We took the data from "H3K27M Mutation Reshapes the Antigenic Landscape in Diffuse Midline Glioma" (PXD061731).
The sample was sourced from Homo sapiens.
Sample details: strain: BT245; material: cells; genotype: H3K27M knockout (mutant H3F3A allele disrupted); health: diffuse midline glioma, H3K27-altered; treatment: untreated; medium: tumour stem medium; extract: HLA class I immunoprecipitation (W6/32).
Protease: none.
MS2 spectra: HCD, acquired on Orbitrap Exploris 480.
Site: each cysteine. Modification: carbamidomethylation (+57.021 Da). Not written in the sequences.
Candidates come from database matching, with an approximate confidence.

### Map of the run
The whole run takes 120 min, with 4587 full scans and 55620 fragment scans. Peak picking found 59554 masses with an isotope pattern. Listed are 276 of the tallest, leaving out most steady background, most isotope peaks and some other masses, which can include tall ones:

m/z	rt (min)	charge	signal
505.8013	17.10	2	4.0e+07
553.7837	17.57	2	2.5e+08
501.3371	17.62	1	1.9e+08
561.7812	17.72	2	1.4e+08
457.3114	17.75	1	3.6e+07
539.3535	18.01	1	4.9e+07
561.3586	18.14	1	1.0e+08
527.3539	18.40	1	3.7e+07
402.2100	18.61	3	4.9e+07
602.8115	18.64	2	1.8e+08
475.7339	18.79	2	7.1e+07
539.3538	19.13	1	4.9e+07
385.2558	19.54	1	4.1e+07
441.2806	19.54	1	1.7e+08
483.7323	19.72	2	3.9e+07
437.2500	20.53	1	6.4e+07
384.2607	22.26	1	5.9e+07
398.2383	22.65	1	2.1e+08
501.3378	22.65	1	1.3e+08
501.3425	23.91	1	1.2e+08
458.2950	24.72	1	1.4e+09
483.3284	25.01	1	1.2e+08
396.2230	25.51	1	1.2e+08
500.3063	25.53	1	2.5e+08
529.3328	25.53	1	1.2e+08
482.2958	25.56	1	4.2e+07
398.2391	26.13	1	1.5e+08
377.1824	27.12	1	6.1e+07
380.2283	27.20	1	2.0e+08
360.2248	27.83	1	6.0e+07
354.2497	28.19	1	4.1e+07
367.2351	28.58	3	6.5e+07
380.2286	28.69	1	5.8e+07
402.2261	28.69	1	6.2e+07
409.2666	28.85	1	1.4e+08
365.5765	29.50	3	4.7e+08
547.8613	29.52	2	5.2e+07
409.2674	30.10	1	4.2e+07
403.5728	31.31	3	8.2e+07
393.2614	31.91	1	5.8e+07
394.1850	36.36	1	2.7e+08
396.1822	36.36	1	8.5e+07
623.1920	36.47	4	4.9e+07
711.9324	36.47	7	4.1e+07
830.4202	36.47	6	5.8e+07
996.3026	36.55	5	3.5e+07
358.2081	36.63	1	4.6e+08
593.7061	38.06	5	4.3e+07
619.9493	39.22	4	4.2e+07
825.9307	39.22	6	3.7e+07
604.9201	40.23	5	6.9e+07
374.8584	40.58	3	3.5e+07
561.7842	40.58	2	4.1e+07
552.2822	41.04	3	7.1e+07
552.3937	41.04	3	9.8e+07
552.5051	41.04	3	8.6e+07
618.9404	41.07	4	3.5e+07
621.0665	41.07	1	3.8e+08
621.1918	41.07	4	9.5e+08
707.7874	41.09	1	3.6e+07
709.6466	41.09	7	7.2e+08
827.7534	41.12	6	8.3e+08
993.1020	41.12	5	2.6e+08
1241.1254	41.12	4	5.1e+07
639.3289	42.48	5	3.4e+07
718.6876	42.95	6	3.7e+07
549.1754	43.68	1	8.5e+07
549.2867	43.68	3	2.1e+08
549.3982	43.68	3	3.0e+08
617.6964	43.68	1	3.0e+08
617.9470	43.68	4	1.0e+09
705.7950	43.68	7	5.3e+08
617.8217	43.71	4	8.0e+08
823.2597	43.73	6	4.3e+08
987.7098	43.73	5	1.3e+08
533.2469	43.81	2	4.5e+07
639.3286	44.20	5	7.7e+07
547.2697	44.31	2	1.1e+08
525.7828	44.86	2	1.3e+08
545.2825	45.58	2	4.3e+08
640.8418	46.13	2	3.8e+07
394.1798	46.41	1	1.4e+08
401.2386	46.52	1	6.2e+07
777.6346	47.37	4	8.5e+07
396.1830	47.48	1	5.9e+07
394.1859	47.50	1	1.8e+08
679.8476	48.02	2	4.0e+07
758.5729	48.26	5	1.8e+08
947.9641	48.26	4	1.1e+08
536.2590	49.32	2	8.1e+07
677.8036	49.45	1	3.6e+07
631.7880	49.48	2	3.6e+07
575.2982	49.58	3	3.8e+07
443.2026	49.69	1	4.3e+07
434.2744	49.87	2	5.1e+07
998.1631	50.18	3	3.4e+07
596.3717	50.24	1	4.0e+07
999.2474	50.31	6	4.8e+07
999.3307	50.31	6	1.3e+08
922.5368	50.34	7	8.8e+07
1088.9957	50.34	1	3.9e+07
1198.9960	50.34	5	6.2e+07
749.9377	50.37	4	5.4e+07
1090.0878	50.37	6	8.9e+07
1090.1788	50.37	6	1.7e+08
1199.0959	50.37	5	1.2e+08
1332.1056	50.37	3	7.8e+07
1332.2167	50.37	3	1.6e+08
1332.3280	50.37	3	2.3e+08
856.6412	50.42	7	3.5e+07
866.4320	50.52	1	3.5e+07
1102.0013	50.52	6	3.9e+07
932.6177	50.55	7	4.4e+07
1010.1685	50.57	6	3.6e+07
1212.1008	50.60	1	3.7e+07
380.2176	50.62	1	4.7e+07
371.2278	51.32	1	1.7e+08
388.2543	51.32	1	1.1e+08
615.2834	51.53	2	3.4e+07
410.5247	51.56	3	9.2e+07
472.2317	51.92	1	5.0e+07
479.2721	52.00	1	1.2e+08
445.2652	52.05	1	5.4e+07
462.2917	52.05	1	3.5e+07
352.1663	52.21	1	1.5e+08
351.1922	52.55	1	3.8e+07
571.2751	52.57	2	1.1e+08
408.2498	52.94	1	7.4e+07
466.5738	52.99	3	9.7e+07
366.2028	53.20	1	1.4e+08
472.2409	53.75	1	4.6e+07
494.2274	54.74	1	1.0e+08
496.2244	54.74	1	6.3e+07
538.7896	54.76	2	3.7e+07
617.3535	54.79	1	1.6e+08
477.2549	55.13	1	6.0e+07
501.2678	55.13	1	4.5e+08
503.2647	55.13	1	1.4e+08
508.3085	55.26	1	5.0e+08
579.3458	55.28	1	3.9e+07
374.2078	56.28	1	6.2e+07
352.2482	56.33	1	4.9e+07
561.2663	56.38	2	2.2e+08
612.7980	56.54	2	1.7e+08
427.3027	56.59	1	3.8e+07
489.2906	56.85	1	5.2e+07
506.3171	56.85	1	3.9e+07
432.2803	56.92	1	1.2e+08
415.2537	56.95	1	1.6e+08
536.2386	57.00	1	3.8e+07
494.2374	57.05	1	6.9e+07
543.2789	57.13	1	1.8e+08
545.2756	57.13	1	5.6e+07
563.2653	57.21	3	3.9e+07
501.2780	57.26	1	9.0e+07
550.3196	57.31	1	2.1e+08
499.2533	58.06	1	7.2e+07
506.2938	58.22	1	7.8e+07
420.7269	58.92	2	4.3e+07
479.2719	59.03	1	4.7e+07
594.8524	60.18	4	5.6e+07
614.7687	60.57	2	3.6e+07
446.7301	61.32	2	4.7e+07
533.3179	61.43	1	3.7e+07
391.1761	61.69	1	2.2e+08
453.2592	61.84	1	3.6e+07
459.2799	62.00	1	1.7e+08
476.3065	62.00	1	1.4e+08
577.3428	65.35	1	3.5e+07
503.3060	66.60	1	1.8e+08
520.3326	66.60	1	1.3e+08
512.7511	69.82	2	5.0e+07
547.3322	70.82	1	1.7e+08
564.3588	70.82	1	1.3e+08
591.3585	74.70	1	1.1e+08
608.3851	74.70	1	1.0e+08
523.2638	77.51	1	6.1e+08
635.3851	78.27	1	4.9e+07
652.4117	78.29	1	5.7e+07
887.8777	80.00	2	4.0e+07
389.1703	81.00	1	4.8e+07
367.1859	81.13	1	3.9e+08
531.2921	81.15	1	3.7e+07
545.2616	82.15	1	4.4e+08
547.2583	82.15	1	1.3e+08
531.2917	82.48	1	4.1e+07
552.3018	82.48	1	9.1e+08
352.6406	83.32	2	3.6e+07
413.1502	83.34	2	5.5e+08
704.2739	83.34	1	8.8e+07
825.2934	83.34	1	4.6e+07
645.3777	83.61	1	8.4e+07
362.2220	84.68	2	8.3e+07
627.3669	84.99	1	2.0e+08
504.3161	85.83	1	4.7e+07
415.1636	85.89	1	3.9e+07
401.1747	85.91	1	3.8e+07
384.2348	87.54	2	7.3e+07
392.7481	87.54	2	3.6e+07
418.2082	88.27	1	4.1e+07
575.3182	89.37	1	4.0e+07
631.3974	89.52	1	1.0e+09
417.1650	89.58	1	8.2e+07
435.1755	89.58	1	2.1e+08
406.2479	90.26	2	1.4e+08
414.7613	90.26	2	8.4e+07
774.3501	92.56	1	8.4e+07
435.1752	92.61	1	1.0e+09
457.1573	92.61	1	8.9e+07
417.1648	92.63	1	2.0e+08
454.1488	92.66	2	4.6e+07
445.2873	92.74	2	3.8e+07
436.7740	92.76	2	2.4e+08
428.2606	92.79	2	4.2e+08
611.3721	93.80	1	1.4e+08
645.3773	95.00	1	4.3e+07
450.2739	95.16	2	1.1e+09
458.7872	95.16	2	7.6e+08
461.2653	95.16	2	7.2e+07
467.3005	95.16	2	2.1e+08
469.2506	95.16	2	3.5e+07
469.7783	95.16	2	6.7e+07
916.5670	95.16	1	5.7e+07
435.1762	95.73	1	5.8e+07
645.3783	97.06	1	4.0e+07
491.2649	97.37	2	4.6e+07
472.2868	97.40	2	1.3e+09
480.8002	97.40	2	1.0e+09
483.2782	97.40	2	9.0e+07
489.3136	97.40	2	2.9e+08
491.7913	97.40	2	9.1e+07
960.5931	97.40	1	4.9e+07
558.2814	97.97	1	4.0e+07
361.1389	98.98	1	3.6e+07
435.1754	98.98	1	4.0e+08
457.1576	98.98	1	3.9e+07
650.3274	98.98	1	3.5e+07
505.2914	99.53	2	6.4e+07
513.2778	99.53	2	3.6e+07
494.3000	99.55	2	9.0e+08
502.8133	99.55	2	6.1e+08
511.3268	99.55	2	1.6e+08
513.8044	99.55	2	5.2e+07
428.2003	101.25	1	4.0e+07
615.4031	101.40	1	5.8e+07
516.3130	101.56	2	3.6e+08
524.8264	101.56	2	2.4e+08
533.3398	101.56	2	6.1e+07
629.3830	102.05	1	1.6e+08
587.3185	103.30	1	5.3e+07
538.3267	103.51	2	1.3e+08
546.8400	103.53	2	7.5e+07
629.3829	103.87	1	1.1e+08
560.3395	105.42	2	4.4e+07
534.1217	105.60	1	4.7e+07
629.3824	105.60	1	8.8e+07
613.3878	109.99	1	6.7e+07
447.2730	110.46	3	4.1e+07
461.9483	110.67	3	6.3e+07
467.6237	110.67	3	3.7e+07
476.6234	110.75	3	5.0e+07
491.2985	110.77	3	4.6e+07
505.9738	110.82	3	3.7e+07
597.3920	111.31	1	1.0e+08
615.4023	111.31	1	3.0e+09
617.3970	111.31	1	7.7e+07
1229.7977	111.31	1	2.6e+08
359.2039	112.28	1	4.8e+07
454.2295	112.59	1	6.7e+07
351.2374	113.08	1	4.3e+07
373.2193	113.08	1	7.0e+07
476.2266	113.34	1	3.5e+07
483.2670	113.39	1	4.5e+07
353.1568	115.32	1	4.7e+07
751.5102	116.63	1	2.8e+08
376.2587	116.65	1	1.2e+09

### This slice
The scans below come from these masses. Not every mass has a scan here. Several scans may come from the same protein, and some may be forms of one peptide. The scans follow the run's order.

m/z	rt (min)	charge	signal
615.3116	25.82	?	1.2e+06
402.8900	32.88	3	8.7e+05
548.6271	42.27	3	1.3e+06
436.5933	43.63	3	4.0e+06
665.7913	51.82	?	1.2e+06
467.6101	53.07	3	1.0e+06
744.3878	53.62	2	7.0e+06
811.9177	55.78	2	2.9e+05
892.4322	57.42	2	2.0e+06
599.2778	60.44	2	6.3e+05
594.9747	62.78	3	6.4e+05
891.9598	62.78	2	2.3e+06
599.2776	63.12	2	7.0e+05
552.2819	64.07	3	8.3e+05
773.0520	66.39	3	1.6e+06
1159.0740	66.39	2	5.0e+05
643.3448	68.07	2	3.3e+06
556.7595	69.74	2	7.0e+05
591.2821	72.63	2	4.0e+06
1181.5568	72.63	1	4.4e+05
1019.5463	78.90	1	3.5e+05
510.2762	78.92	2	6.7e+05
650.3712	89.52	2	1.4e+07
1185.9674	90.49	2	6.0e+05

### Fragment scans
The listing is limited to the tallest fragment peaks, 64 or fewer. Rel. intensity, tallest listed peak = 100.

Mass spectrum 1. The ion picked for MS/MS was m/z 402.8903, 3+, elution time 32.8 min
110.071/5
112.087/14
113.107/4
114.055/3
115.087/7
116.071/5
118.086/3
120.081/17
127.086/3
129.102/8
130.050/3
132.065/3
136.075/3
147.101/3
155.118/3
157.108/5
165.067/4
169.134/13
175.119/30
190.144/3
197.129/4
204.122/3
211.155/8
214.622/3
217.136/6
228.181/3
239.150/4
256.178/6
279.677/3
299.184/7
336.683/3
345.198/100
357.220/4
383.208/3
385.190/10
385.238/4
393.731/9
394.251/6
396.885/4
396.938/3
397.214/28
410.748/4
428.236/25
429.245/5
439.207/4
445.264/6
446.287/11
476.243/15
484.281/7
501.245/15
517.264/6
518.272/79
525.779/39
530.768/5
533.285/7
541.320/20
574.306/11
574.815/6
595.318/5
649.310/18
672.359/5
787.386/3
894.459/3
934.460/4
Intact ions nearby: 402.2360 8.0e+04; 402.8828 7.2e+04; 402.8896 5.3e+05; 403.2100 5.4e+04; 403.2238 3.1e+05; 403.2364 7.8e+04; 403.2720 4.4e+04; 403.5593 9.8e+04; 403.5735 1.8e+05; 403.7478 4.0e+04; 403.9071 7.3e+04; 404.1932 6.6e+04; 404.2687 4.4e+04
Matched peaks:
y1 175.119
y3 445.264
y4^2+ 279.677
y5^2+ 345.198
y7^2+ 476.243
y8^2+ 525.779
b2 256.178
b4 518.272
b5 649.310
y1-H2O 157.108
y3-NH3 428.236
y3-NH3^2+ 214.622
y4-NH3 541.320
y5-NH3 672.359
y5-NH3^2+ 336.683
y6-NH3 787.386
y7-NH3 934.460
y8-NH3^2+ 517.264
b2-NH3 239.150
b2-NH3^2+ 120.081
b3-H2O 385.238
b4-NH3 501.245
a2 228.181
precursor-H2O^3+ 396.885
precursor-NH3^3+ 397.214
immonium R-NH3 112.087
Putative IDs:
* RVFDMLNRR: 99%
Source protein: Eukaryotic initiation factor 4A-I (EIF4A1, P60842) (or a close relative)

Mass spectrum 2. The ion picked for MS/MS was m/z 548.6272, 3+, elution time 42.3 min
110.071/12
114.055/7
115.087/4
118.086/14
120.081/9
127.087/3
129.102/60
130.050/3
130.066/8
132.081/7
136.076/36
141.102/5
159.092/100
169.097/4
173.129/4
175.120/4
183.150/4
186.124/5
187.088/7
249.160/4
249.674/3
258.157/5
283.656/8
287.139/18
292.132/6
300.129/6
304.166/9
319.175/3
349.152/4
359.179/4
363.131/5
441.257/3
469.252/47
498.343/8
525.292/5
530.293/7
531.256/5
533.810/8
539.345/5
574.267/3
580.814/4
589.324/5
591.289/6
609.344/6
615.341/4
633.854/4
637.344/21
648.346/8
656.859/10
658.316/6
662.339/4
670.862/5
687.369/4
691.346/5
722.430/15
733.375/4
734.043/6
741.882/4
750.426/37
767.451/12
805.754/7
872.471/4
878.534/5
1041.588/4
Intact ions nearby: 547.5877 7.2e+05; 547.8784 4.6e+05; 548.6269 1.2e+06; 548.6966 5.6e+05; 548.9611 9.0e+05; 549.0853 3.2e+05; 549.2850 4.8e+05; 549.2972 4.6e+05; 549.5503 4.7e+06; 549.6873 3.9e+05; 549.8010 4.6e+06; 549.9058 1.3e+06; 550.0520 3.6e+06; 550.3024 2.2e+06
Matched peaks:
y1 118.086
y2 304.166
b2 258.157
b4 469.252
b5^2+ 283.656
b6 637.344
b6^2+ 319.175
b7 750.426
b10^2+ 525.292
b11^2+ 589.324
b12^2+ 670.862
b11-NH3^2+ 580.814
b12-NH3^2+ 662.339
a4 441.257
a6 609.344
a7 722.430
internal-PA-CO 141.102
internal-PA 169.097
internal-QY 292.132
internal-NGQ 300.129
internal-GQY 349.152
immonium Y 136.076
immonium W 159.092
Putative IDs:
* RTPNPALKNGQYWV: 99%
Source protein: Chondroitin sulfate proteoglycan 4 (CSPG4, Q6UVK1)

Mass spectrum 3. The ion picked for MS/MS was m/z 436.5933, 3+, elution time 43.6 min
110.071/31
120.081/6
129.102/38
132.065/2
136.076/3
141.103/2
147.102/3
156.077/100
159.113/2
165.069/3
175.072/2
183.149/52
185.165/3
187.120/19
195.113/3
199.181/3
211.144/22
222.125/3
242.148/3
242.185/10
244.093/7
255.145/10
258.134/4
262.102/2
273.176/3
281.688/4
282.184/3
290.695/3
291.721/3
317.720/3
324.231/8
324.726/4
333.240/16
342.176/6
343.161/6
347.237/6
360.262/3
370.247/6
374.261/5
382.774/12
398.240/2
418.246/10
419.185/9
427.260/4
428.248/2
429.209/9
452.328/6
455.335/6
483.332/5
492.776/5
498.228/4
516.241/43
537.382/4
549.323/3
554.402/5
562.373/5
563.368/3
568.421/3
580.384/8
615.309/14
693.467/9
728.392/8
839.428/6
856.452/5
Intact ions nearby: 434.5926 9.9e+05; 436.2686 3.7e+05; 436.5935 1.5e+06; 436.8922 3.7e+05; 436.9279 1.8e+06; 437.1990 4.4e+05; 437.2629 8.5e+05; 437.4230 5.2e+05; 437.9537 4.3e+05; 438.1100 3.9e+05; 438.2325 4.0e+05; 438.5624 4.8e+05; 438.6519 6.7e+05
Matched peaks:
y1 156.077
y2 255.145
y3 342.176
y4 429.209
y5 516.241
y6 615.309
y7 728.392
y8 856.452
y9^2+ 492.776
y10^2+ 549.323
b2 211.144
b3 324.231
b4 452.328
b5 580.384
b5^2+ 290.695
b6 693.467
b6^2+ 347.237
y5-H2O 498.228
y8-NH3 839.428
b5-H2O 562.373
b5-H2O^2+ 281.688
b5-NH3^2+ 282.184
a2 183.149
internal-SS 175.072
internal-QL 242.148
internal-LK 242.185
internal-SSS-H2O 244.093
internal-SSS 262.102
internal-LKQ 370.247
internal-QLVS 428.248
internal-ILKQ 483.332
immonium H 110.071
Putative IDs:
* PILKQLVSSSVH: 99%
Source protein: Cdc42 effector protein 4 (CDC42EP4, Q9H3Q1)

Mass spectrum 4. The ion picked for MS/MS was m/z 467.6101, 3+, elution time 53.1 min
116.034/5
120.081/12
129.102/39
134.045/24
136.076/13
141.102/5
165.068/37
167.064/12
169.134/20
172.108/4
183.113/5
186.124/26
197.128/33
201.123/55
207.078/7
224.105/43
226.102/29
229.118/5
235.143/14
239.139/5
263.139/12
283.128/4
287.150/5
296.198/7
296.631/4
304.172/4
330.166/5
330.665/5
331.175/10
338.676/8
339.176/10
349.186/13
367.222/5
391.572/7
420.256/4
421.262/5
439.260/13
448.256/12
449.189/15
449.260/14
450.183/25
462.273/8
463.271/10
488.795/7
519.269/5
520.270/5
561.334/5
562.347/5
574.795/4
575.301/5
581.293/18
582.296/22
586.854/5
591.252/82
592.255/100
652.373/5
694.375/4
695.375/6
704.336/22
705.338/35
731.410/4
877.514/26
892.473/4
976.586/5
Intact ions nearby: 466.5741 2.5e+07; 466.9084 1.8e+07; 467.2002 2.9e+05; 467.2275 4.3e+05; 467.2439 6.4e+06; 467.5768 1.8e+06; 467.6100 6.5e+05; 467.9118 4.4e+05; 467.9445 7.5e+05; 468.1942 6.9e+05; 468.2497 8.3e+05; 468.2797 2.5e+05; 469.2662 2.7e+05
Matched peaks:
y6 652.373
y8 877.514
y8^2+ 439.260
y9 976.586
y9^2+ 488.795
y11^2+ 586.854
y11^3+ 391.572
b2 229.118
y1-H2O 129.102
y4-H2O 462.273
a2 201.123
immonium Y 136.076
Putative IDs:
* DLPVVPKATYGLK: 90%
Source protein: Cdc42 effector protein 4 (CDC42EP4, Q9H3Q1)

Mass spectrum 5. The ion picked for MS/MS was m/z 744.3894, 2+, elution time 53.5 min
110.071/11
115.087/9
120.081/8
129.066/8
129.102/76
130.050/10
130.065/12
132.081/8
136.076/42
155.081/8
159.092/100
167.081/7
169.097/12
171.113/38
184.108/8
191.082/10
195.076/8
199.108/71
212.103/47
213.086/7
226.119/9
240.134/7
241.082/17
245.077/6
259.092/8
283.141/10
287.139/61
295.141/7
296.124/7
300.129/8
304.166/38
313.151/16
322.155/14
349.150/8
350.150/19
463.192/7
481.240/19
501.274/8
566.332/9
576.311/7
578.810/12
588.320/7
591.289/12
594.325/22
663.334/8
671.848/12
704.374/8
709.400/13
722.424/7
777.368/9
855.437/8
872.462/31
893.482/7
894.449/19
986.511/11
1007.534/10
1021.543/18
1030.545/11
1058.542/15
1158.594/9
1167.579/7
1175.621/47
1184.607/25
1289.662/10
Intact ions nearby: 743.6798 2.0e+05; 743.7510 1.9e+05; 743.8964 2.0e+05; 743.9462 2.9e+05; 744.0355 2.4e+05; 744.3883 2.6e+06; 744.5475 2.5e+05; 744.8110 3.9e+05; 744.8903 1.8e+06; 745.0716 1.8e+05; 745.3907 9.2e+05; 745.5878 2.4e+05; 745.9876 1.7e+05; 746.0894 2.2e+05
Compared with scan 2, this peptide measures about 156.10 Da lighter. Recurring here: that scan's y2. Moved by the same mass: scan 2's b4 to 313.151 (b3 here), b6 to 481.240 (b5 here), b7 to 594.325 (b6 here).
Matched peaks:
y2 304.166
y7 894.449
y8 1007.534
y10 1175.621
y10^2+ 588.320
y11 1289.662
b2 199.108
b3 313.151
b5 481.240
b6 594.325
b7 722.424
b9 893.482
b10 1021.543
b11 1184.607
y10-NH3 1158.594
b3-H2O 295.141
b3-NH3 296.124
b6-H2O 576.311
b11-NH3 1167.579
a2 171.113
a6 566.332
internal-PA 169.097
internal-PN-CO 184.108
internal-PN 212.103
internal-NPA 283.141
internal-NGQ 300.129
internal-YW-CO 322.155
internal-GQY 349.150
internal-YW 350.150
internal-NGQY 463.192
immonium Y 136.076
immonium W 159.092
Putative IDs:
* TPNPALKNGQYWV: 99%
Source protein: Chondroitin sulfate proteoglycan 4 (CSPG4, Q6UVK1)

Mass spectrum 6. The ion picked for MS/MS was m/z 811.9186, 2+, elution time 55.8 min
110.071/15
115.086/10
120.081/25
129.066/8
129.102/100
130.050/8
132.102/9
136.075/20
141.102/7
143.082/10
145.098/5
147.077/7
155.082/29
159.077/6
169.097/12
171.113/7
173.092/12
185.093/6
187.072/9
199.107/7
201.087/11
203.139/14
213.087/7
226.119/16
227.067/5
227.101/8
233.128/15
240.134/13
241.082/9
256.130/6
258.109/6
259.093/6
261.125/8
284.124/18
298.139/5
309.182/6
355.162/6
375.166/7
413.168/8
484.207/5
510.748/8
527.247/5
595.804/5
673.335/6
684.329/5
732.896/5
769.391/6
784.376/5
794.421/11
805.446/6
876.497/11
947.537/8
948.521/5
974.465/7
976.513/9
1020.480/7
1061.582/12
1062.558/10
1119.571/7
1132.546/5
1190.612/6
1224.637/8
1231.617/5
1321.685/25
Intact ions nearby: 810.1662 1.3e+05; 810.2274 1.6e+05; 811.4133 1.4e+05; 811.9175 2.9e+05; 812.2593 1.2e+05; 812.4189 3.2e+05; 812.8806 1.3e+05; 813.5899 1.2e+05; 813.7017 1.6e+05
Matched peaks:
y1 132.102
y2 203.139
y7 805.446
y8 876.497
y9 947.537
y10 1061.582
y11 1224.637
y12 1321.685
b2 173.092
b9 974.465
b2-H2O 155.082
b3-H2O 284.124
a2 145.098
internal-PYN 375.166
immonium Y 136.075
Putative IDs:
* ATEPYNAARPYSVAL: 99%
Source protein: Chondroitin sulfate proteoglycan 4 (CSPG4, Q6UVK1)

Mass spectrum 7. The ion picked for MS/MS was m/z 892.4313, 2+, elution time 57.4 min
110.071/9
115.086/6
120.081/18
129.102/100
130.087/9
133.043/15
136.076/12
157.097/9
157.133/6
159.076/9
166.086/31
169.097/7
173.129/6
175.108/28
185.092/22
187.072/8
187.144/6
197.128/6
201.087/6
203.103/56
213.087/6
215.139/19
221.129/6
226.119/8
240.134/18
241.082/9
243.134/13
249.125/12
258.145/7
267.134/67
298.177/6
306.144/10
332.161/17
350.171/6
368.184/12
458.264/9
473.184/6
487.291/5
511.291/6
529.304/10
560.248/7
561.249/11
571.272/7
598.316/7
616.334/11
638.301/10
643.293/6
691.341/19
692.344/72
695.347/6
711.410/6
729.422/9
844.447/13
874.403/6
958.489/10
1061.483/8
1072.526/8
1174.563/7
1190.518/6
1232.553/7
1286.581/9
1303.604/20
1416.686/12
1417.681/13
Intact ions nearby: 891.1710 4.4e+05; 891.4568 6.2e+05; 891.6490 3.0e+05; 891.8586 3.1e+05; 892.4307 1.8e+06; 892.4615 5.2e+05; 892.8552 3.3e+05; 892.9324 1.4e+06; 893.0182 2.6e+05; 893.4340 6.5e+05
Matched peaks:
y1 166.086
y2 267.134
y3 368.184
b2 243.134
b4 458.264
b5 529.304
b6 616.334
b7 729.422
b8 844.447
b9 958.489
b11 1072.526
b12 1232.553
b13 1303.604
b14 1416.686
y2-H2O 249.125
y3-H2O 350.171
b5-H2O 511.291
b6-H2O 598.316
b7-H2O 711.410
b13-NH3 1286.581
b13-H2O^2+ 643.293
a2 215.139
immonium F 120.081
immonium C(cam) 133.043
b14 M+1 1417.681
Putative IDs:
* IEKSASLDNGGCALTTF: 99%
Source protein: Sterol O-acyltransferase 1 (SOAT1, P35610)

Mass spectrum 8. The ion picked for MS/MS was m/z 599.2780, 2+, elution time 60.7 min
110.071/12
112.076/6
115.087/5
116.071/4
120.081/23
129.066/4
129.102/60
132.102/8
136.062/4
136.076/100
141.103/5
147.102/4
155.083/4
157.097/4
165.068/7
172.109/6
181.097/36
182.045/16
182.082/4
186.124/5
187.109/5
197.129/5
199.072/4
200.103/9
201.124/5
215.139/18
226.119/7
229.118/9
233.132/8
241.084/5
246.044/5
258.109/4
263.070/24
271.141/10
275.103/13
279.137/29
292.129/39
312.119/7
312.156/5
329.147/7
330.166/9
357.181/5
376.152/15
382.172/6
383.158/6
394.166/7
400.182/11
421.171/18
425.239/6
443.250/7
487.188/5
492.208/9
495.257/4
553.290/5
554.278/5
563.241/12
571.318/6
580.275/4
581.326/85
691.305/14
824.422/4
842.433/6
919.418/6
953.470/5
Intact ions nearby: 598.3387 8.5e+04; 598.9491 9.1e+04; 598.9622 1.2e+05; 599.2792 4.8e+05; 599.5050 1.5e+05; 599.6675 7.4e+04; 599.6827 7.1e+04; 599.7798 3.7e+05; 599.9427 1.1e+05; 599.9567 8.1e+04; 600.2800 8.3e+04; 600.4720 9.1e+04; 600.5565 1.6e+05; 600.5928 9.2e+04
Matched peaks:
y1 132.102
y2 279.137
y3 394.166
b2 292.129
b3 421.171
b4 492.208
b5 563.241
b6 691.305
b8 919.418
y2-CH4SO 215.139
y3-CH4SO 330.166
y3-H2O 376.152
y4-CH4SO 443.250
b2-NH3 275.103
internal-AAQ 271.141
internal-QEA 329.147
internal-QEAA 400.182
immonium Y 136.076
Putative IDs:
* YQEAAQLDM[Oxidation]L: 99%
Source protein: Flotillin-1 (FLOT1, O75955)

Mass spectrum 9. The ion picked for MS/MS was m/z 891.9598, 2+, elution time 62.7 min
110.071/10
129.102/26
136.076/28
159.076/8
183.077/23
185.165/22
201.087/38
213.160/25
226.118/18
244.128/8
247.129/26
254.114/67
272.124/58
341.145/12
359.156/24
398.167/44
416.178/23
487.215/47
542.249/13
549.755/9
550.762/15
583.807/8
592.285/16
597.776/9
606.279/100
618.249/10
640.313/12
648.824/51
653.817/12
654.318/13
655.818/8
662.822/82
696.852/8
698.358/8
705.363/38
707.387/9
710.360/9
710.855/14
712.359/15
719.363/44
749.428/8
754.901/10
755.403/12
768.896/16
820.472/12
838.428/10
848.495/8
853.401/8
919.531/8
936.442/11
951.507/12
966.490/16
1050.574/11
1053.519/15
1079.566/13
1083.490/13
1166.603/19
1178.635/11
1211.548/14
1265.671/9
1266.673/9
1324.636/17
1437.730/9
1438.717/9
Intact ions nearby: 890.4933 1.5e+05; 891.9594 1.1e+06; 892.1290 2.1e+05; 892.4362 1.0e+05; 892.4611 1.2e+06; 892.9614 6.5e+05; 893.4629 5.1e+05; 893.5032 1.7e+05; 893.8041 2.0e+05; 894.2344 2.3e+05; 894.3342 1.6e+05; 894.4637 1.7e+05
Matched peaks:
y2 247.129
b2 201.087
b3 272.124
b4 359.156
b5 416.178
b6 487.215
b11 1083.490
b11^2+ 542.249
b12 1211.548
b12^2+ 606.279
b13 1324.636
b13^2+ 662.822
b14^2+ 719.363
b15^2+ 768.896
b2-H2O 183.077
b3-H2O 254.114
b4-H2O 341.145
b5-H2O 398.167
b10-H2O 936.442
b13-H2O^2+ 653.817
b14-H2O^2+ 710.360
b14-NH3^2+ 710.855
a3 244.128
internal-SA 159.076
internal-LV-CO 185.165
internal-LV 213.160
immonium H 110.071
b13-H2O^2+ M+1 654.318
Putative IDs:
* [Acetyl]-ASASGAMAKHEQILVLD: 99%
Source protein: Vesicle-associated membrane protein-associated protein A (VAPA, Q9P0L0)

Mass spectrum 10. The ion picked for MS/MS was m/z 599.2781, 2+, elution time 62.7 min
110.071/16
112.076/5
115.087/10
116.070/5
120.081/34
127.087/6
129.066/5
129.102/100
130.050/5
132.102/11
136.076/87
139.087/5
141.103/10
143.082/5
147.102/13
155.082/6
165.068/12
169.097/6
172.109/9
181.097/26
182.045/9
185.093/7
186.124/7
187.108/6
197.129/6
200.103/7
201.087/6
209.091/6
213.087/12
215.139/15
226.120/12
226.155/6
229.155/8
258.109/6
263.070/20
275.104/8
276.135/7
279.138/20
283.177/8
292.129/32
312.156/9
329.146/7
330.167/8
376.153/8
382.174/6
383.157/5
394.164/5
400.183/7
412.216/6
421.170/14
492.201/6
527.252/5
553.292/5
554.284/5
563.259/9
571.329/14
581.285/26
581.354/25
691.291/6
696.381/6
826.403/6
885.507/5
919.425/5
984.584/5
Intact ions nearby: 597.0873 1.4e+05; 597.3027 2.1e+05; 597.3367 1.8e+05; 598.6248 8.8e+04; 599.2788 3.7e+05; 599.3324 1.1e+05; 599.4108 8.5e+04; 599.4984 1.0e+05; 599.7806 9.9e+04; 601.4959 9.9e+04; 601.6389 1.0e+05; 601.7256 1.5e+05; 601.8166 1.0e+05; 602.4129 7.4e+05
The same precursor as scan 8, but 2 min later. Shared peaks include that scan's b2, b3, b4, b6, b8, y1, y2 and y3.
Matched peaks:
y1 132.102
y2 279.138
y3 394.164
b2 292.129
b3 421.170
b4 492.201
b6 691.291
b8 919.425
y2-CH4SO 215.139
y3-CH4SO 330.167
y3-H2O 376.153
b2-NH3 275.104
internal-QEA 329.146
internal-QEAA 400.183
immonium Y 136.076
Putative IDs:
* YQEAAQLDM[Oxidation]L: 99%
Source protein: Flotillin-1 (FLOT1, O75955)

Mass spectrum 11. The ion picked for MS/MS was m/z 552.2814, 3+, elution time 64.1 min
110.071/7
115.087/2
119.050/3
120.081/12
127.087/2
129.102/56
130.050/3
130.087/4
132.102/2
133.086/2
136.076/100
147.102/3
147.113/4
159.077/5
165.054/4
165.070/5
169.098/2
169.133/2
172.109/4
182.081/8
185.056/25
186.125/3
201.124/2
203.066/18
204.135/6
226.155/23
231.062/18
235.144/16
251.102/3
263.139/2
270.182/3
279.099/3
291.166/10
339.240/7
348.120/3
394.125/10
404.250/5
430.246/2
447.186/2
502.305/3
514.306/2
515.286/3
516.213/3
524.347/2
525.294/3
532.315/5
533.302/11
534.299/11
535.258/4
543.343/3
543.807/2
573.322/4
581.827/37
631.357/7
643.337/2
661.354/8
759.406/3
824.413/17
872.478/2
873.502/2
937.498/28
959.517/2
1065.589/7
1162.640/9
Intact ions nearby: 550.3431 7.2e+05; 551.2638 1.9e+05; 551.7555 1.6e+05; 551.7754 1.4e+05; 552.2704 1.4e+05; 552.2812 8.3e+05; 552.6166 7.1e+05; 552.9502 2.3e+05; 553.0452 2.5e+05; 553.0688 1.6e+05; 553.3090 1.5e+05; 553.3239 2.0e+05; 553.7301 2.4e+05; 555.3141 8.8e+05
Matched peaks:
y1 147.113
y2 204.135
y3 291.166
y4 404.250
y5 532.315
y6 661.354
y7 824.413
y8 937.498
y9 1065.589
y9^2+ 533.302
y10 1162.640
y10^2+ 581.827
y11^2+ 631.357
b2 231.062
b3 394.125
y1-H2O 129.102
y1-NH3 130.087
y2-H2O 186.125
y5-H2O 514.306
y5-NH3 515.286
y6-H2O 643.337
y10-NH3^2+ 573.322
a2 203.066
internal-LS 201.124
internal-PK 226.155
internal-YV-CO 235.144
internal-DY-CO 251.102
internal-YV 263.139
internal-DY 279.099
internal-PKL 339.240
internal-PKLY 502.305
internal-PKLYEQ 759.406
immonium Y 136.076
Putative IDs:
* DDYVPKLYEQLSGK: 99%
Source protein: Phosphatidylethanolamine-binding protein 1 (PEBP1, P30086)

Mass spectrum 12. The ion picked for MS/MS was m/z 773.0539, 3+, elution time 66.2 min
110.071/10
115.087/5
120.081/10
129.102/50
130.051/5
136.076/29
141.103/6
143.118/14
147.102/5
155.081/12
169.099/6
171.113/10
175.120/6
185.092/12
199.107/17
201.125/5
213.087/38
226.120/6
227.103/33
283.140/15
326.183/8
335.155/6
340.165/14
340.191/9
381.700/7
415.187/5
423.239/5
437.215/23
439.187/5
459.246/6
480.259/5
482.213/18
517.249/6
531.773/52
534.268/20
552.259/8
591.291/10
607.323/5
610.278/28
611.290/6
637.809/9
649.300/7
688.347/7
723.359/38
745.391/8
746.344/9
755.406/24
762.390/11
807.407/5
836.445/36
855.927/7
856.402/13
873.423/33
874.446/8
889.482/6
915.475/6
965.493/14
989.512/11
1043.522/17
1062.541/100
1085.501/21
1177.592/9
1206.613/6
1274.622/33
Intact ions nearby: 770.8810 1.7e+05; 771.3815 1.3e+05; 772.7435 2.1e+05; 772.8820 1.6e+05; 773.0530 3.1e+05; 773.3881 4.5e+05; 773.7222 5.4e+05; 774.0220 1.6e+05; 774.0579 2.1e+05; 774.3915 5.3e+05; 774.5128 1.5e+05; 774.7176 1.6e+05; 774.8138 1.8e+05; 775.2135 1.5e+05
Matched peaks:
y1 175.120
y2 335.155
y3 482.213
y4 610.278
y5 723.359
y6 836.445
y7 965.493
y8 1062.541
y8^2+ 531.773
y10 1274.622
y10^2+ 637.809
y14^2+ 807.407
y15^2+ 855.927
b2 171.113
b7 607.323
b11 915.475
b12 1043.522
a2 143.118
internal-PG 155.081
internal-PD-CO 185.092
internal-PE-CO 199.107
internal-PD 213.087
internal-QP 226.120
internal-PE 227.103
internal-PGQ 283.140
internal-PGQG 340.165
internal-PGQGP 437.215
internal-PGQGPP 534.268
immonium F 120.081
Putative IDs:
* AVPGQGPPPGGQPDPELLQFCR: 99%
Source protein: Chondroitin sulfate proteoglycan 4 (CSPG4, Q6UVK1)

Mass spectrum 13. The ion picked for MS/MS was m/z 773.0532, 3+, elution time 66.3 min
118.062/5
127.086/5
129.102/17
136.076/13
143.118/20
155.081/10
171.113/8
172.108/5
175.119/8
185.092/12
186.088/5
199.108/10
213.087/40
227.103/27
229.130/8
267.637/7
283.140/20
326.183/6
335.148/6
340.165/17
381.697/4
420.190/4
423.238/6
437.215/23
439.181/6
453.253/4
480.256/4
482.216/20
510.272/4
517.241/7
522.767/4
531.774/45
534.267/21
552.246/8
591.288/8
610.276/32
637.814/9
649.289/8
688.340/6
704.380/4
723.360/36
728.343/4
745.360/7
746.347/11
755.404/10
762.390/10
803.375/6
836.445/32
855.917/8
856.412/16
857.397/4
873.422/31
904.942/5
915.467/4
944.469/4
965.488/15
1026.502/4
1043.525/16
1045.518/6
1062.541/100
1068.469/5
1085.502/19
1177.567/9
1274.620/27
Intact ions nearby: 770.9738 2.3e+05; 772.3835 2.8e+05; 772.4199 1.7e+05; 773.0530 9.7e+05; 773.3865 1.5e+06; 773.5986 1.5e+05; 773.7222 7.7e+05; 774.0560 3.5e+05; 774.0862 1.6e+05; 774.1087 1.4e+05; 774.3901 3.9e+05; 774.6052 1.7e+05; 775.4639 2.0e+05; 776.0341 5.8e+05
The same precursor as scan 12 and at about the same time. Shared peaks include that scan's y5, y6, y7, y8, y8^2+, y10, y10^2+ and y15^2+.
Matched peaks:
y1 175.119
y2 335.148
y3 482.216
y4 610.276
y5 723.360
y6 836.445
y7 965.488
y8 1062.541
y8^2+ 531.774
y9 1177.567
y10 1274.620
y10^2+ 637.814
y15^2+ 855.917
b2 171.113
b6 510.272
b8 704.380
b11 915.467
b12 1043.525
y8-NH3 1045.518
y8-H2O^2+ 522.767
b12-NH3 1026.502
a2 143.118
internal-PG-CO 127.086
internal-PG 155.081
internal-PD-CO 185.092
internal-GQ 186.088
internal-PE-CO 199.108
internal-PD 213.087
internal-PE 227.103
internal-PGQ 283.140
internal-PGQGP 437.215
internal-PDPE 439.181
internal-PGQGPP 534.267
y15^2+ M+1 856.412
Putative IDs:
* AVPGQGPPPGGQPDPELLQFCR: 99%
Source protein: Chondroitin sulfate proteoglycan 4 (CSPG4, Q6UVK1)

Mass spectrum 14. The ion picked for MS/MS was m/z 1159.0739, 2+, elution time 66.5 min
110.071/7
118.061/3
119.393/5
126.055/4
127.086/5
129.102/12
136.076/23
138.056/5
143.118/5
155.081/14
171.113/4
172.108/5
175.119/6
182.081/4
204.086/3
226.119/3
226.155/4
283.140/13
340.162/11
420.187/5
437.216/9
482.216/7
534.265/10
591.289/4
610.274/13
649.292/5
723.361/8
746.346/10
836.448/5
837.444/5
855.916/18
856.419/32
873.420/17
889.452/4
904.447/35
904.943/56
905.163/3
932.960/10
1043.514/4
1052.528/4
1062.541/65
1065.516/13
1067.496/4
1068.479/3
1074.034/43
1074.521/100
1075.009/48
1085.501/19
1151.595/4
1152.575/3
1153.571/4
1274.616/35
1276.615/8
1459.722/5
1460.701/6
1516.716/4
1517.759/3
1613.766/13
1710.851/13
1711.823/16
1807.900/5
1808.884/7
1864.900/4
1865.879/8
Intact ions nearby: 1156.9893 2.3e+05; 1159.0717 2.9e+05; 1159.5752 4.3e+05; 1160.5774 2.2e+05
Same neutral mass as scan 13, at another charge and at about the same time. The peaks in common include that scan's y1, y3, y4, y5, y6, y8, y10 and y15^2+.
Matched peaks:
y1 175.119
y3 482.216
y4 610.274
y5 723.361
y6 836.448
y8 1062.541
y10 1274.616
y12 1459.722
y13 1516.716
y14 1613.766
y15 1710.851
y15^2+ 855.916
y16 1807.900
y16^2+ 904.447
y17 1864.900
y17^2+ 932.960
y20^2+ 1074.034
b2 171.113
b12 1043.514
y20-NH3^2+ 1065.516
a2 143.118
internal-PGQ 283.140
internal-PGQG 340.162
internal-PGQGP 437.216
internal-PGQGPP 534.265
y15^2+ M+1 856.419
y16^2+ M+1 904.943
Putative IDs:
* AVPGQGPPPGGQPDPELLQFCR: 99%
Source protein: Chondroitin sulfate proteoglycan 4 (CSPG4, Q6UVK1)

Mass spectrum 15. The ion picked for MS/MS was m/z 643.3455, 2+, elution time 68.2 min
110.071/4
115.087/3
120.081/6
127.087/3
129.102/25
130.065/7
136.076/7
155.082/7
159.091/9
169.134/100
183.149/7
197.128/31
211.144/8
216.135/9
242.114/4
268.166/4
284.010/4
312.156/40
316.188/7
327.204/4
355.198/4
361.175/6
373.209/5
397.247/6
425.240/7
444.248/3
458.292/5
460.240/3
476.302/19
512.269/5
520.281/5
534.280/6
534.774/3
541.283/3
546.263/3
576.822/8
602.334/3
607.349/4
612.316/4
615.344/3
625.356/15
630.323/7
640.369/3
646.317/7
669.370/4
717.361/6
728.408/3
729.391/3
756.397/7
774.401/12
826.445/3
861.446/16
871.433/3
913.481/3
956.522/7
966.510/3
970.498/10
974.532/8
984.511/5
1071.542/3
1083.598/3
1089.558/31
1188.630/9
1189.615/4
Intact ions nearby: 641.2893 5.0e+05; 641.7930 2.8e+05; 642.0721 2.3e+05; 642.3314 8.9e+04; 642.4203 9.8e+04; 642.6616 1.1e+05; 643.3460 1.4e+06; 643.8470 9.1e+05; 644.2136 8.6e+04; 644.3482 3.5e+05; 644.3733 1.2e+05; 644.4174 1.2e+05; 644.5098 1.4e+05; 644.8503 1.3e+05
Matched peaks:
y3 316.188
y4 373.209
y5 460.240
y6 646.317
y8 861.446
y9 974.532
y10 1089.558
y11 1188.630
b2 197.128
b3 312.156
b4 425.240
b5 512.269
b6 640.369
b7 826.445
b8 913.481
b9 970.498
b10^2+ 534.280
y4-H2O 355.198
y7-H2O 756.397
y9-H2O 956.522
y10-H2O 1071.542
a2 169.134
a4 397.247
internal-GP-CO 127.087
internal-GP 155.082
internal-PL-CO 183.149
internal-PL 211.144
internal-SK 216.135
internal-SGP 242.114
internal-GPL 268.166
internal-DLSK 444.248
immonium W 159.091
Putative IDs:
* PVDLSKWSGPLS: 99%
Source protein: Phosphatidylethanolamine-binding protein 1 (PEBP1, P30086)

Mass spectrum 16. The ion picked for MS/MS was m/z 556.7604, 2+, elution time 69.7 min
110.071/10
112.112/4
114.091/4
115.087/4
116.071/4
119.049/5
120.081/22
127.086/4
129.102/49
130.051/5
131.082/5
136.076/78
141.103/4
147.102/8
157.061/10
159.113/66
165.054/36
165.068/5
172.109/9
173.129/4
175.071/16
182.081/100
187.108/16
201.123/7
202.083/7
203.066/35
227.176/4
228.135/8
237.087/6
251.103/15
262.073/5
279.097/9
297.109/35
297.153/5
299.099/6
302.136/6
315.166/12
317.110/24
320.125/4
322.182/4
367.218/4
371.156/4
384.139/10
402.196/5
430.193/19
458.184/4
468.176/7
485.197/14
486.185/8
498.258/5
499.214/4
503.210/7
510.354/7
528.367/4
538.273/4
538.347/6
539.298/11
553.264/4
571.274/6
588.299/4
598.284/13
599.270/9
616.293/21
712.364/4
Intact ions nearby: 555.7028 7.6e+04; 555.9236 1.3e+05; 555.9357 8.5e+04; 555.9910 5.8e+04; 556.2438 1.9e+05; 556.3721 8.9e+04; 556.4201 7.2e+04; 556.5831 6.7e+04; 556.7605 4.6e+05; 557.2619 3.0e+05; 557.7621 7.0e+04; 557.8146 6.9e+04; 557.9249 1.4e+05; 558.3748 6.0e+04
Matched peaks:
y1 182.081
y2 297.109
y3 384.139
b2 187.108
b3 302.136
b5 503.210
b6 616.293
y2-H2O 279.097
b4-H2O 371.156
b5-H2O 485.197
b5-NH3 486.185
b6-H2O 598.284
b6-NH3 599.270
a2 159.113
a6 588.299
internal-LS-CO 173.129
internal-DS-CO 175.071
internal-LS 201.123
internal-SN 202.083
internal-DS 203.066
internal-LL 227.176
internal-NL 228.135
internal-DSN-H2O 299.099
internal-SNL 315.166
internal-DSN 317.110
internal-DSNL 430.193
immonium Y 136.076
Putative IDs:
* SVDSNLLSDY: 99%
Source protein: Oxidative stress-induced growth inhibitor 2 (OSGIN2, Q9Y236)

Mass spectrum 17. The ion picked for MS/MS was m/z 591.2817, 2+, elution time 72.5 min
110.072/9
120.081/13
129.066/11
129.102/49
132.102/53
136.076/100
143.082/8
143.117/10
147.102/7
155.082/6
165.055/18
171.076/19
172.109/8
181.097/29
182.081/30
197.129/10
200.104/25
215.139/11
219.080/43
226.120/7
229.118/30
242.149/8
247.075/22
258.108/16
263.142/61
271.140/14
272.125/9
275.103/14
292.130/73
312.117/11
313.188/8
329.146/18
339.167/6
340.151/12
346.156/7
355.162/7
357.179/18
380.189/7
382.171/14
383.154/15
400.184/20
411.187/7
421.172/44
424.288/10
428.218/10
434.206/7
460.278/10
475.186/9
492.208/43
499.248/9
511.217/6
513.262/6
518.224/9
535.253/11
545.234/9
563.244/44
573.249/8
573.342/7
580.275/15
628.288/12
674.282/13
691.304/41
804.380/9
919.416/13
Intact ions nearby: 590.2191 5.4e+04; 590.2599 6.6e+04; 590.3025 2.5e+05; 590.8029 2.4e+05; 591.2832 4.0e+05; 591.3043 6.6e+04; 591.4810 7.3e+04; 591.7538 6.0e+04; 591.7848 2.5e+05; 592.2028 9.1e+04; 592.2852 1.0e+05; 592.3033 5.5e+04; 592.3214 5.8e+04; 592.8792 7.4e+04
Compared with scan 8, this peptide measures about 15.99 Da lighter. Shared peaks include scan 8's b2, b3, b4, b5, b6, b8 and y1. Moved by the same mass: that scan's y2 to 263.142.
Matched peaks:
y1 132.102
y2 263.142
b2 292.130
b3 421.172
b4 492.208
b5 563.244
b6 691.304
b8 919.416
b2-NH3 275.103
b4-NH3 475.186
b5-H2O 545.234
b6-NH3 674.282
a5 535.253
internal-AA 143.082
internal-AQ-CO 172.109
internal-AQ 200.104
internal-DM-CO 219.080
internal-LD 229.118
internal-QL 242.149
internal-DM 247.075
internal-QE 258.108
internal-AAQ 271.140
internal-EAA 272.125
internal-AQL 313.188
internal-QEA 329.146
internal-QLD 357.179
internal-QEAA 400.184
immonium Y 136.076
Putative IDs:
* YQEAAQLDML: 99%
Source protein: Flotillin-1 (FLOT1, O75955)

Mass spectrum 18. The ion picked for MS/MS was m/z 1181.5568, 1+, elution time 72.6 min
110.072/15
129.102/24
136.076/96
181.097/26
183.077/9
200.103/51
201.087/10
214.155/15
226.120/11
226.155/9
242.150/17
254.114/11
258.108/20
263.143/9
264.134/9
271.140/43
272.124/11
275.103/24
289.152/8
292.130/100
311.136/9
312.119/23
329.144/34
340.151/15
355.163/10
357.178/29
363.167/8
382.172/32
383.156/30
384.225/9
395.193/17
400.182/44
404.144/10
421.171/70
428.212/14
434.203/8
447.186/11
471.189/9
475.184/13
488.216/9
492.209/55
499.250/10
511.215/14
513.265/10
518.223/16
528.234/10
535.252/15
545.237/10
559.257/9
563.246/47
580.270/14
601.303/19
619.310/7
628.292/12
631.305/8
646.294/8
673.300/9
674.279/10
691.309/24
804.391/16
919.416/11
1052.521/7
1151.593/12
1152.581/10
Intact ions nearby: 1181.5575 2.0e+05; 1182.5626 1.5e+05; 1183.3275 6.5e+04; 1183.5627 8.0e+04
Same neutral mass as scan 17, at another charge and at about the same time. The peaks in common include scan 17's b2, b3, b4, b5, b6, b8 and y2.
Matched peaks:
y2 263.143
y5 619.310
b2 292.130
b3 421.171
b4 492.209
b5 563.246
b6 691.309
b7 804.391
b8 919.416
y5-H2O 601.303
b5-H2O 545.237
b6-H2O 673.300
b6-NH3 674.279
a2 264.134
a5 535.252
internal-EAA-H2O 254.114
internal-AAQ 271.140
internal-EAA 272.124
internal-QEA-H2O 311.136
internal-QEA 329.144
internal-QLD 357.178
internal-AAQL 384.225
internal-QEAA 400.182
internal-AQLD 428.212
internal-QLDM 488.216
immonium Y 136.076
Putative IDs:
* YQEAAQLDML: 99%
Source protein: Flotillin-1 (FLOT1, O75955)

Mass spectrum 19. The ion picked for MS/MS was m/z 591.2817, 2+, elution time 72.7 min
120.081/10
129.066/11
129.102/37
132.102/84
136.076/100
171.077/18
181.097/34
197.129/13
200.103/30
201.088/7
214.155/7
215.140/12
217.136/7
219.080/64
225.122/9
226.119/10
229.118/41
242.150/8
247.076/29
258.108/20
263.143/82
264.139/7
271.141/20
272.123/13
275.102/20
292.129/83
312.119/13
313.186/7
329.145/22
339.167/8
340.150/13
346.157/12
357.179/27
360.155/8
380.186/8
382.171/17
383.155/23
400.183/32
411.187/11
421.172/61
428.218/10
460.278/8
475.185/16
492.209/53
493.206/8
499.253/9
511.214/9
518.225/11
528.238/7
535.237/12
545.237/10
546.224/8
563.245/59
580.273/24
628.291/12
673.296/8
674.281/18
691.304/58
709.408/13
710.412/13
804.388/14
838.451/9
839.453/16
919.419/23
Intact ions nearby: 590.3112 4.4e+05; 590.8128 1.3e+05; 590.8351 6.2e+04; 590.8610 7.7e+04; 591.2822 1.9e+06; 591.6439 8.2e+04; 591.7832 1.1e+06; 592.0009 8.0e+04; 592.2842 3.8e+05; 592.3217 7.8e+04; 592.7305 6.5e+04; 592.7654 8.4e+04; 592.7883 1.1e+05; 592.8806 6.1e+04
Same precursor as scan 17 and at about the same time. Shared peaks include scan 17's b2, b3, b4, b5, b6, b8, y1 and y2.
Matched peaks:
y1 132.102
y2 263.143
b2 292.129
b3 421.172
b4 492.209
b5 563.245
b6 691.304
b7 804.388
b8 919.419
y3-H2O 360.155
b2-NH3 275.102
b4-NH3 475.185
b5-H2O 545.237
b5-NH3 546.224
b6-H2O 673.296
b6-NH3 674.281
internal-AQ 200.103
internal-EA 201.088
internal-QL-CO 214.155
internal-DM-CO 219.080
internal-LD 229.118
internal-QL 242.150
internal-DM 247.076
internal-QE 258.108
internal-AAQ 271.141
internal-EAA 272.123
internal-AQL 313.186
internal-QEA 329.145
internal-QLD 357.179
internal-QEAA 400.183
immonium Y 136.076
Putative IDs:
* YQEAAQLDML: 99%
Source protein: Flotillin-1 (FLOT1, O75955)

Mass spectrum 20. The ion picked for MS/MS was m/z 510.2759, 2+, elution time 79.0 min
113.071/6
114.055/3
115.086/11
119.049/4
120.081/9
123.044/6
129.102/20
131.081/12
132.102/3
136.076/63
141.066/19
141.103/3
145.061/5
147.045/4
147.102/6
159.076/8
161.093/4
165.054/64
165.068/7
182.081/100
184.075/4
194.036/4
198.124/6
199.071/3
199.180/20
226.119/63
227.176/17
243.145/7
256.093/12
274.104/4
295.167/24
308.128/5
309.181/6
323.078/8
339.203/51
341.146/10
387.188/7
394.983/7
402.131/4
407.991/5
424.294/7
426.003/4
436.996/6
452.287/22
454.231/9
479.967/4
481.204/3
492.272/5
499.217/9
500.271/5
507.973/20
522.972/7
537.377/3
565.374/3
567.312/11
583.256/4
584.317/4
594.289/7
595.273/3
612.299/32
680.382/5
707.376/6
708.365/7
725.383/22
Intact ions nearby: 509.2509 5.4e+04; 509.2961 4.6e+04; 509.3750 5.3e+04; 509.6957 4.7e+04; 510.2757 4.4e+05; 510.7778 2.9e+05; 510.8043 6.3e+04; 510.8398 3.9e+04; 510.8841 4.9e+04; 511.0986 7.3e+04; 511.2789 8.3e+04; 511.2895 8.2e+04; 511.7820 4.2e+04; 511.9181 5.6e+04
Matched peaks:
y1 182.081
y2 295.167
b2 159.076
b3 274.104
b5 499.217
b6 612.299
b7 725.383
b2-H2O 141.066
b3-H2O 256.093
b5-H2O 481.204
b6-H2O 594.289
b6-NH3 595.273
b7-H2O 707.376
a2 131.081
internal-PQL 339.203
internal-DPQ 341.146
internal-PQLL 452.287
internal-DPQL 454.231
internal-PQLLL 565.374
immonium Y 136.076
Putative IDs:
* GTDPQLLLY: 95%
Source protein: Chondroitin sulfate proteoglycan 4 (CSPG4, Q6UVK1)

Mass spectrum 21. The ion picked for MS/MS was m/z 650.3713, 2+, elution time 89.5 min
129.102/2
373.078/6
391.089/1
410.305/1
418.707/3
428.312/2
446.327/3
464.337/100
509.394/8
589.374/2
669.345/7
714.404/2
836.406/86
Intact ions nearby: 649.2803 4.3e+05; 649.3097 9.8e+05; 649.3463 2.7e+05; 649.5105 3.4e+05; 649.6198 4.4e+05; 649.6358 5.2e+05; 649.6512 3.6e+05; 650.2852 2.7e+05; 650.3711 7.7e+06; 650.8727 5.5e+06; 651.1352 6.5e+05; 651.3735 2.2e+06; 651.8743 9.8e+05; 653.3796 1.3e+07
Matched peaks: nothing assigned
Putative IDs: unknown

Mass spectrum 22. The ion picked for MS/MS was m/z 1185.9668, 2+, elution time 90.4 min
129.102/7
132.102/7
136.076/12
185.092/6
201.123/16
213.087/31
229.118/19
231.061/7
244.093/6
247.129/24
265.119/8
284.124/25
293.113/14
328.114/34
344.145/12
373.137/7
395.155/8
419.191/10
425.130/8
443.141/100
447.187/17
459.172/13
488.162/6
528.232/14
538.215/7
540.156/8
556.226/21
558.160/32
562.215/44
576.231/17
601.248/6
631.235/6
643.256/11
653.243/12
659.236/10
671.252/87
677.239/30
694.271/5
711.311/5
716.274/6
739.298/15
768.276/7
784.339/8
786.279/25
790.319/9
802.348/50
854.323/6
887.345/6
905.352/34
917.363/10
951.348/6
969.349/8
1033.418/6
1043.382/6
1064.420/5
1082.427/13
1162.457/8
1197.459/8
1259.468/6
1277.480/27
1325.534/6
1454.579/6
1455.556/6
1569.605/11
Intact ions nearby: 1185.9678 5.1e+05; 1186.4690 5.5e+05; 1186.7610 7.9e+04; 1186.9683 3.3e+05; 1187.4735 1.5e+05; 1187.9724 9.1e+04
Matched peaks:
y1 132.102
y2 247.129
y7 802.348
y8 917.363
b2 293.113
b5 576.231
b6 739.298
b7 854.323
b8 969.349
b9 1082.427
b10 1197.459
b11 1325.534
b12 1454.579
b13 1569.605
y2-H2O 229.118
y7-H2O 784.339
b8-H2O 951.348
b9-H2O 1064.420
a2 265.119
internal-PDA 284.124
internal-DPD 328.114
internal-DDL 344.145
internal-DQE 373.137
internal-DPDD 443.141
internal-PDAY 447.187
internal-DDLD 459.172
internal-DQED 488.162
internal-PDDDL 556.226
internal-PDAYD 562.215
internal-PDDDLD 671.252
internal-PDAYDD 677.239
immonium Y 136.076
Putative IDs:
* YEPDAYDDLDQEDPDDDLDI: 99%
Source protein: Elongator complex protein 5 (ELP5, Q8TE02)

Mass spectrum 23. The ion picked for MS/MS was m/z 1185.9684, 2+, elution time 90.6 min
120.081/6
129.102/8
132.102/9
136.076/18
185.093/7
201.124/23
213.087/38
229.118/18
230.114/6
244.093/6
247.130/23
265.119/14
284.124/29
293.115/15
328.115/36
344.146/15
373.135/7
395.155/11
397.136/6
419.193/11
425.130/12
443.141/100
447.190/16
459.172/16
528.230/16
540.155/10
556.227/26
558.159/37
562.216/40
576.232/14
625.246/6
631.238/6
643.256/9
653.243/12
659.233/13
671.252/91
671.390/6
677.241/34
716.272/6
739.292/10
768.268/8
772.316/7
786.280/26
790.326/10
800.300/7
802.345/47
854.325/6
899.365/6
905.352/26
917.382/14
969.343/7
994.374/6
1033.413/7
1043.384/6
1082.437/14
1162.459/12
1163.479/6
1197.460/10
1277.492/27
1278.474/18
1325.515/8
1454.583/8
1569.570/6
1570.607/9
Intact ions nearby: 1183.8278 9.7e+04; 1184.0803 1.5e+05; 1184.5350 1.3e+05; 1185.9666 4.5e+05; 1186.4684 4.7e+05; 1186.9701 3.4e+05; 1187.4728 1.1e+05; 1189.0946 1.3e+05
Same precursor as scan 22 and at about the same time. The peaks in common include that scan's b9, b10, b11, b12, y1, y2, y7 and y8.
Matched peaks:
y1 132.102
y2 247.130
y7 802.345
y8 917.382
b2 293.115
b5 576.232
b6 739.292
b7 854.325
b8 969.343
b9 1082.437
b10 1197.460
b11 1325.515
b12 1454.583
b13 1569.570
y2-H2O 229.118
y8-H2O 899.365
a2 265.119
internal-PDA 284.124
internal-DPD 328.115
internal-DDL 344.146
internal-DQE 373.135
internal-DPDD 443.141
internal-PDAY 447.190
internal-DDLD 459.172
internal-PDDDL 556.227
internal-PDAYD 562.216
internal-PDDDLD 671.252
internal-PDAYDD 677.241
immonium Y 136.076
Putative IDs:
* YEPDAYDDLDQEDPDDDLDI: 99%
Source protein: Elongator complex protein 5 (ELP5, Q8TE02)

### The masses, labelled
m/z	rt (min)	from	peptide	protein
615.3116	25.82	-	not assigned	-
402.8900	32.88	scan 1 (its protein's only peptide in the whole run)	RVFDMLNRR	EIF4A1 (or a close relative) (rests on one peptide)
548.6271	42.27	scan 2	RTPNPALKNGQYWV	CSPG4
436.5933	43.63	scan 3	PILKQLVSSSVH	CDC42EP4
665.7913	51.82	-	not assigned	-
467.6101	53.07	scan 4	DLPVVPKATYGLK	CDC42EP4
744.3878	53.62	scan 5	TPNPALKNGQYWV	CSPG4
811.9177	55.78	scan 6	ATEPYNAARPYSVAL	CSPG4
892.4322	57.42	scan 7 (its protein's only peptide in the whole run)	IEKSASLDNGGCALTTF	SOAT1 (rests on one peptide)
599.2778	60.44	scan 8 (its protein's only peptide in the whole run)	YQEAAQLDM[Oxidation]L	FLOT1 (rests on one peptide)
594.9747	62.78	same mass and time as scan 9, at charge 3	[Acetyl]-ASASGAMAKHEQILVLD	VAPA
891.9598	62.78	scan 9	[Acetyl]-ASASGAMAKHEQILVLD	VAPA
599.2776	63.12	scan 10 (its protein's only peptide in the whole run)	YQEAAQLDM[Oxidation]L	FLOT1 (rests on one peptide)
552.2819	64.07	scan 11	DDYVPKLYEQLSGK	PEBP1
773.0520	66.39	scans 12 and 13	AVPGQGPPPGGQPDPELLQFCR	CSPG4
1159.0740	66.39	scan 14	AVPGQGPPPGGQPDPELLQFCR	CSPG4
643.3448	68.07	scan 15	PVDLSKWSGPLS	PEBP1
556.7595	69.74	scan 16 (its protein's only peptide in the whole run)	SVDSNLLSDY	OSGIN2 (rests on one peptide)
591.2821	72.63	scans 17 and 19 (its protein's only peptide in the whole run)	YQEAAQLDML	FLOT1 (rests on one peptide)
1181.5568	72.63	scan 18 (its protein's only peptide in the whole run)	YQEAAQLDML	FLOT1 (rests on one peptide)
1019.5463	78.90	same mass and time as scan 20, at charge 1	GTDPQLLLY	CSPG4
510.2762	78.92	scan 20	GTDPQLLLY	CSPG4
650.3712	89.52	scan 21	not assigned	-
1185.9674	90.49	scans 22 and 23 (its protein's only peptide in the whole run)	YEPDAYDDLDQEDPDDDLDI	ELP5 (rests on one peptide)

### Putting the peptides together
- Scans 2, 5, 6, 12, 13, 14 and 20: 5 peptides of Chondroitin sulfate proteoglycan 4 (CSPG4, Q6UVK1). These scans cover residues 1612-1620, 2161-2175 and 2288-2322 of its 2322 residues.
- Scans 3 and 4: 2 peptides of Cdc42 effector protein 4 (CDC42EP4, Q9H3Q1). These scans cover residues 2-13 and 189-201 of its 356 residues.
- Scans 11 and 15: 2 peptides of Phosphatidylethanolamine-binding protein 1 (PEBP1, P30086). These scans cover residues 2-13 and 174-187 of its 187 residues.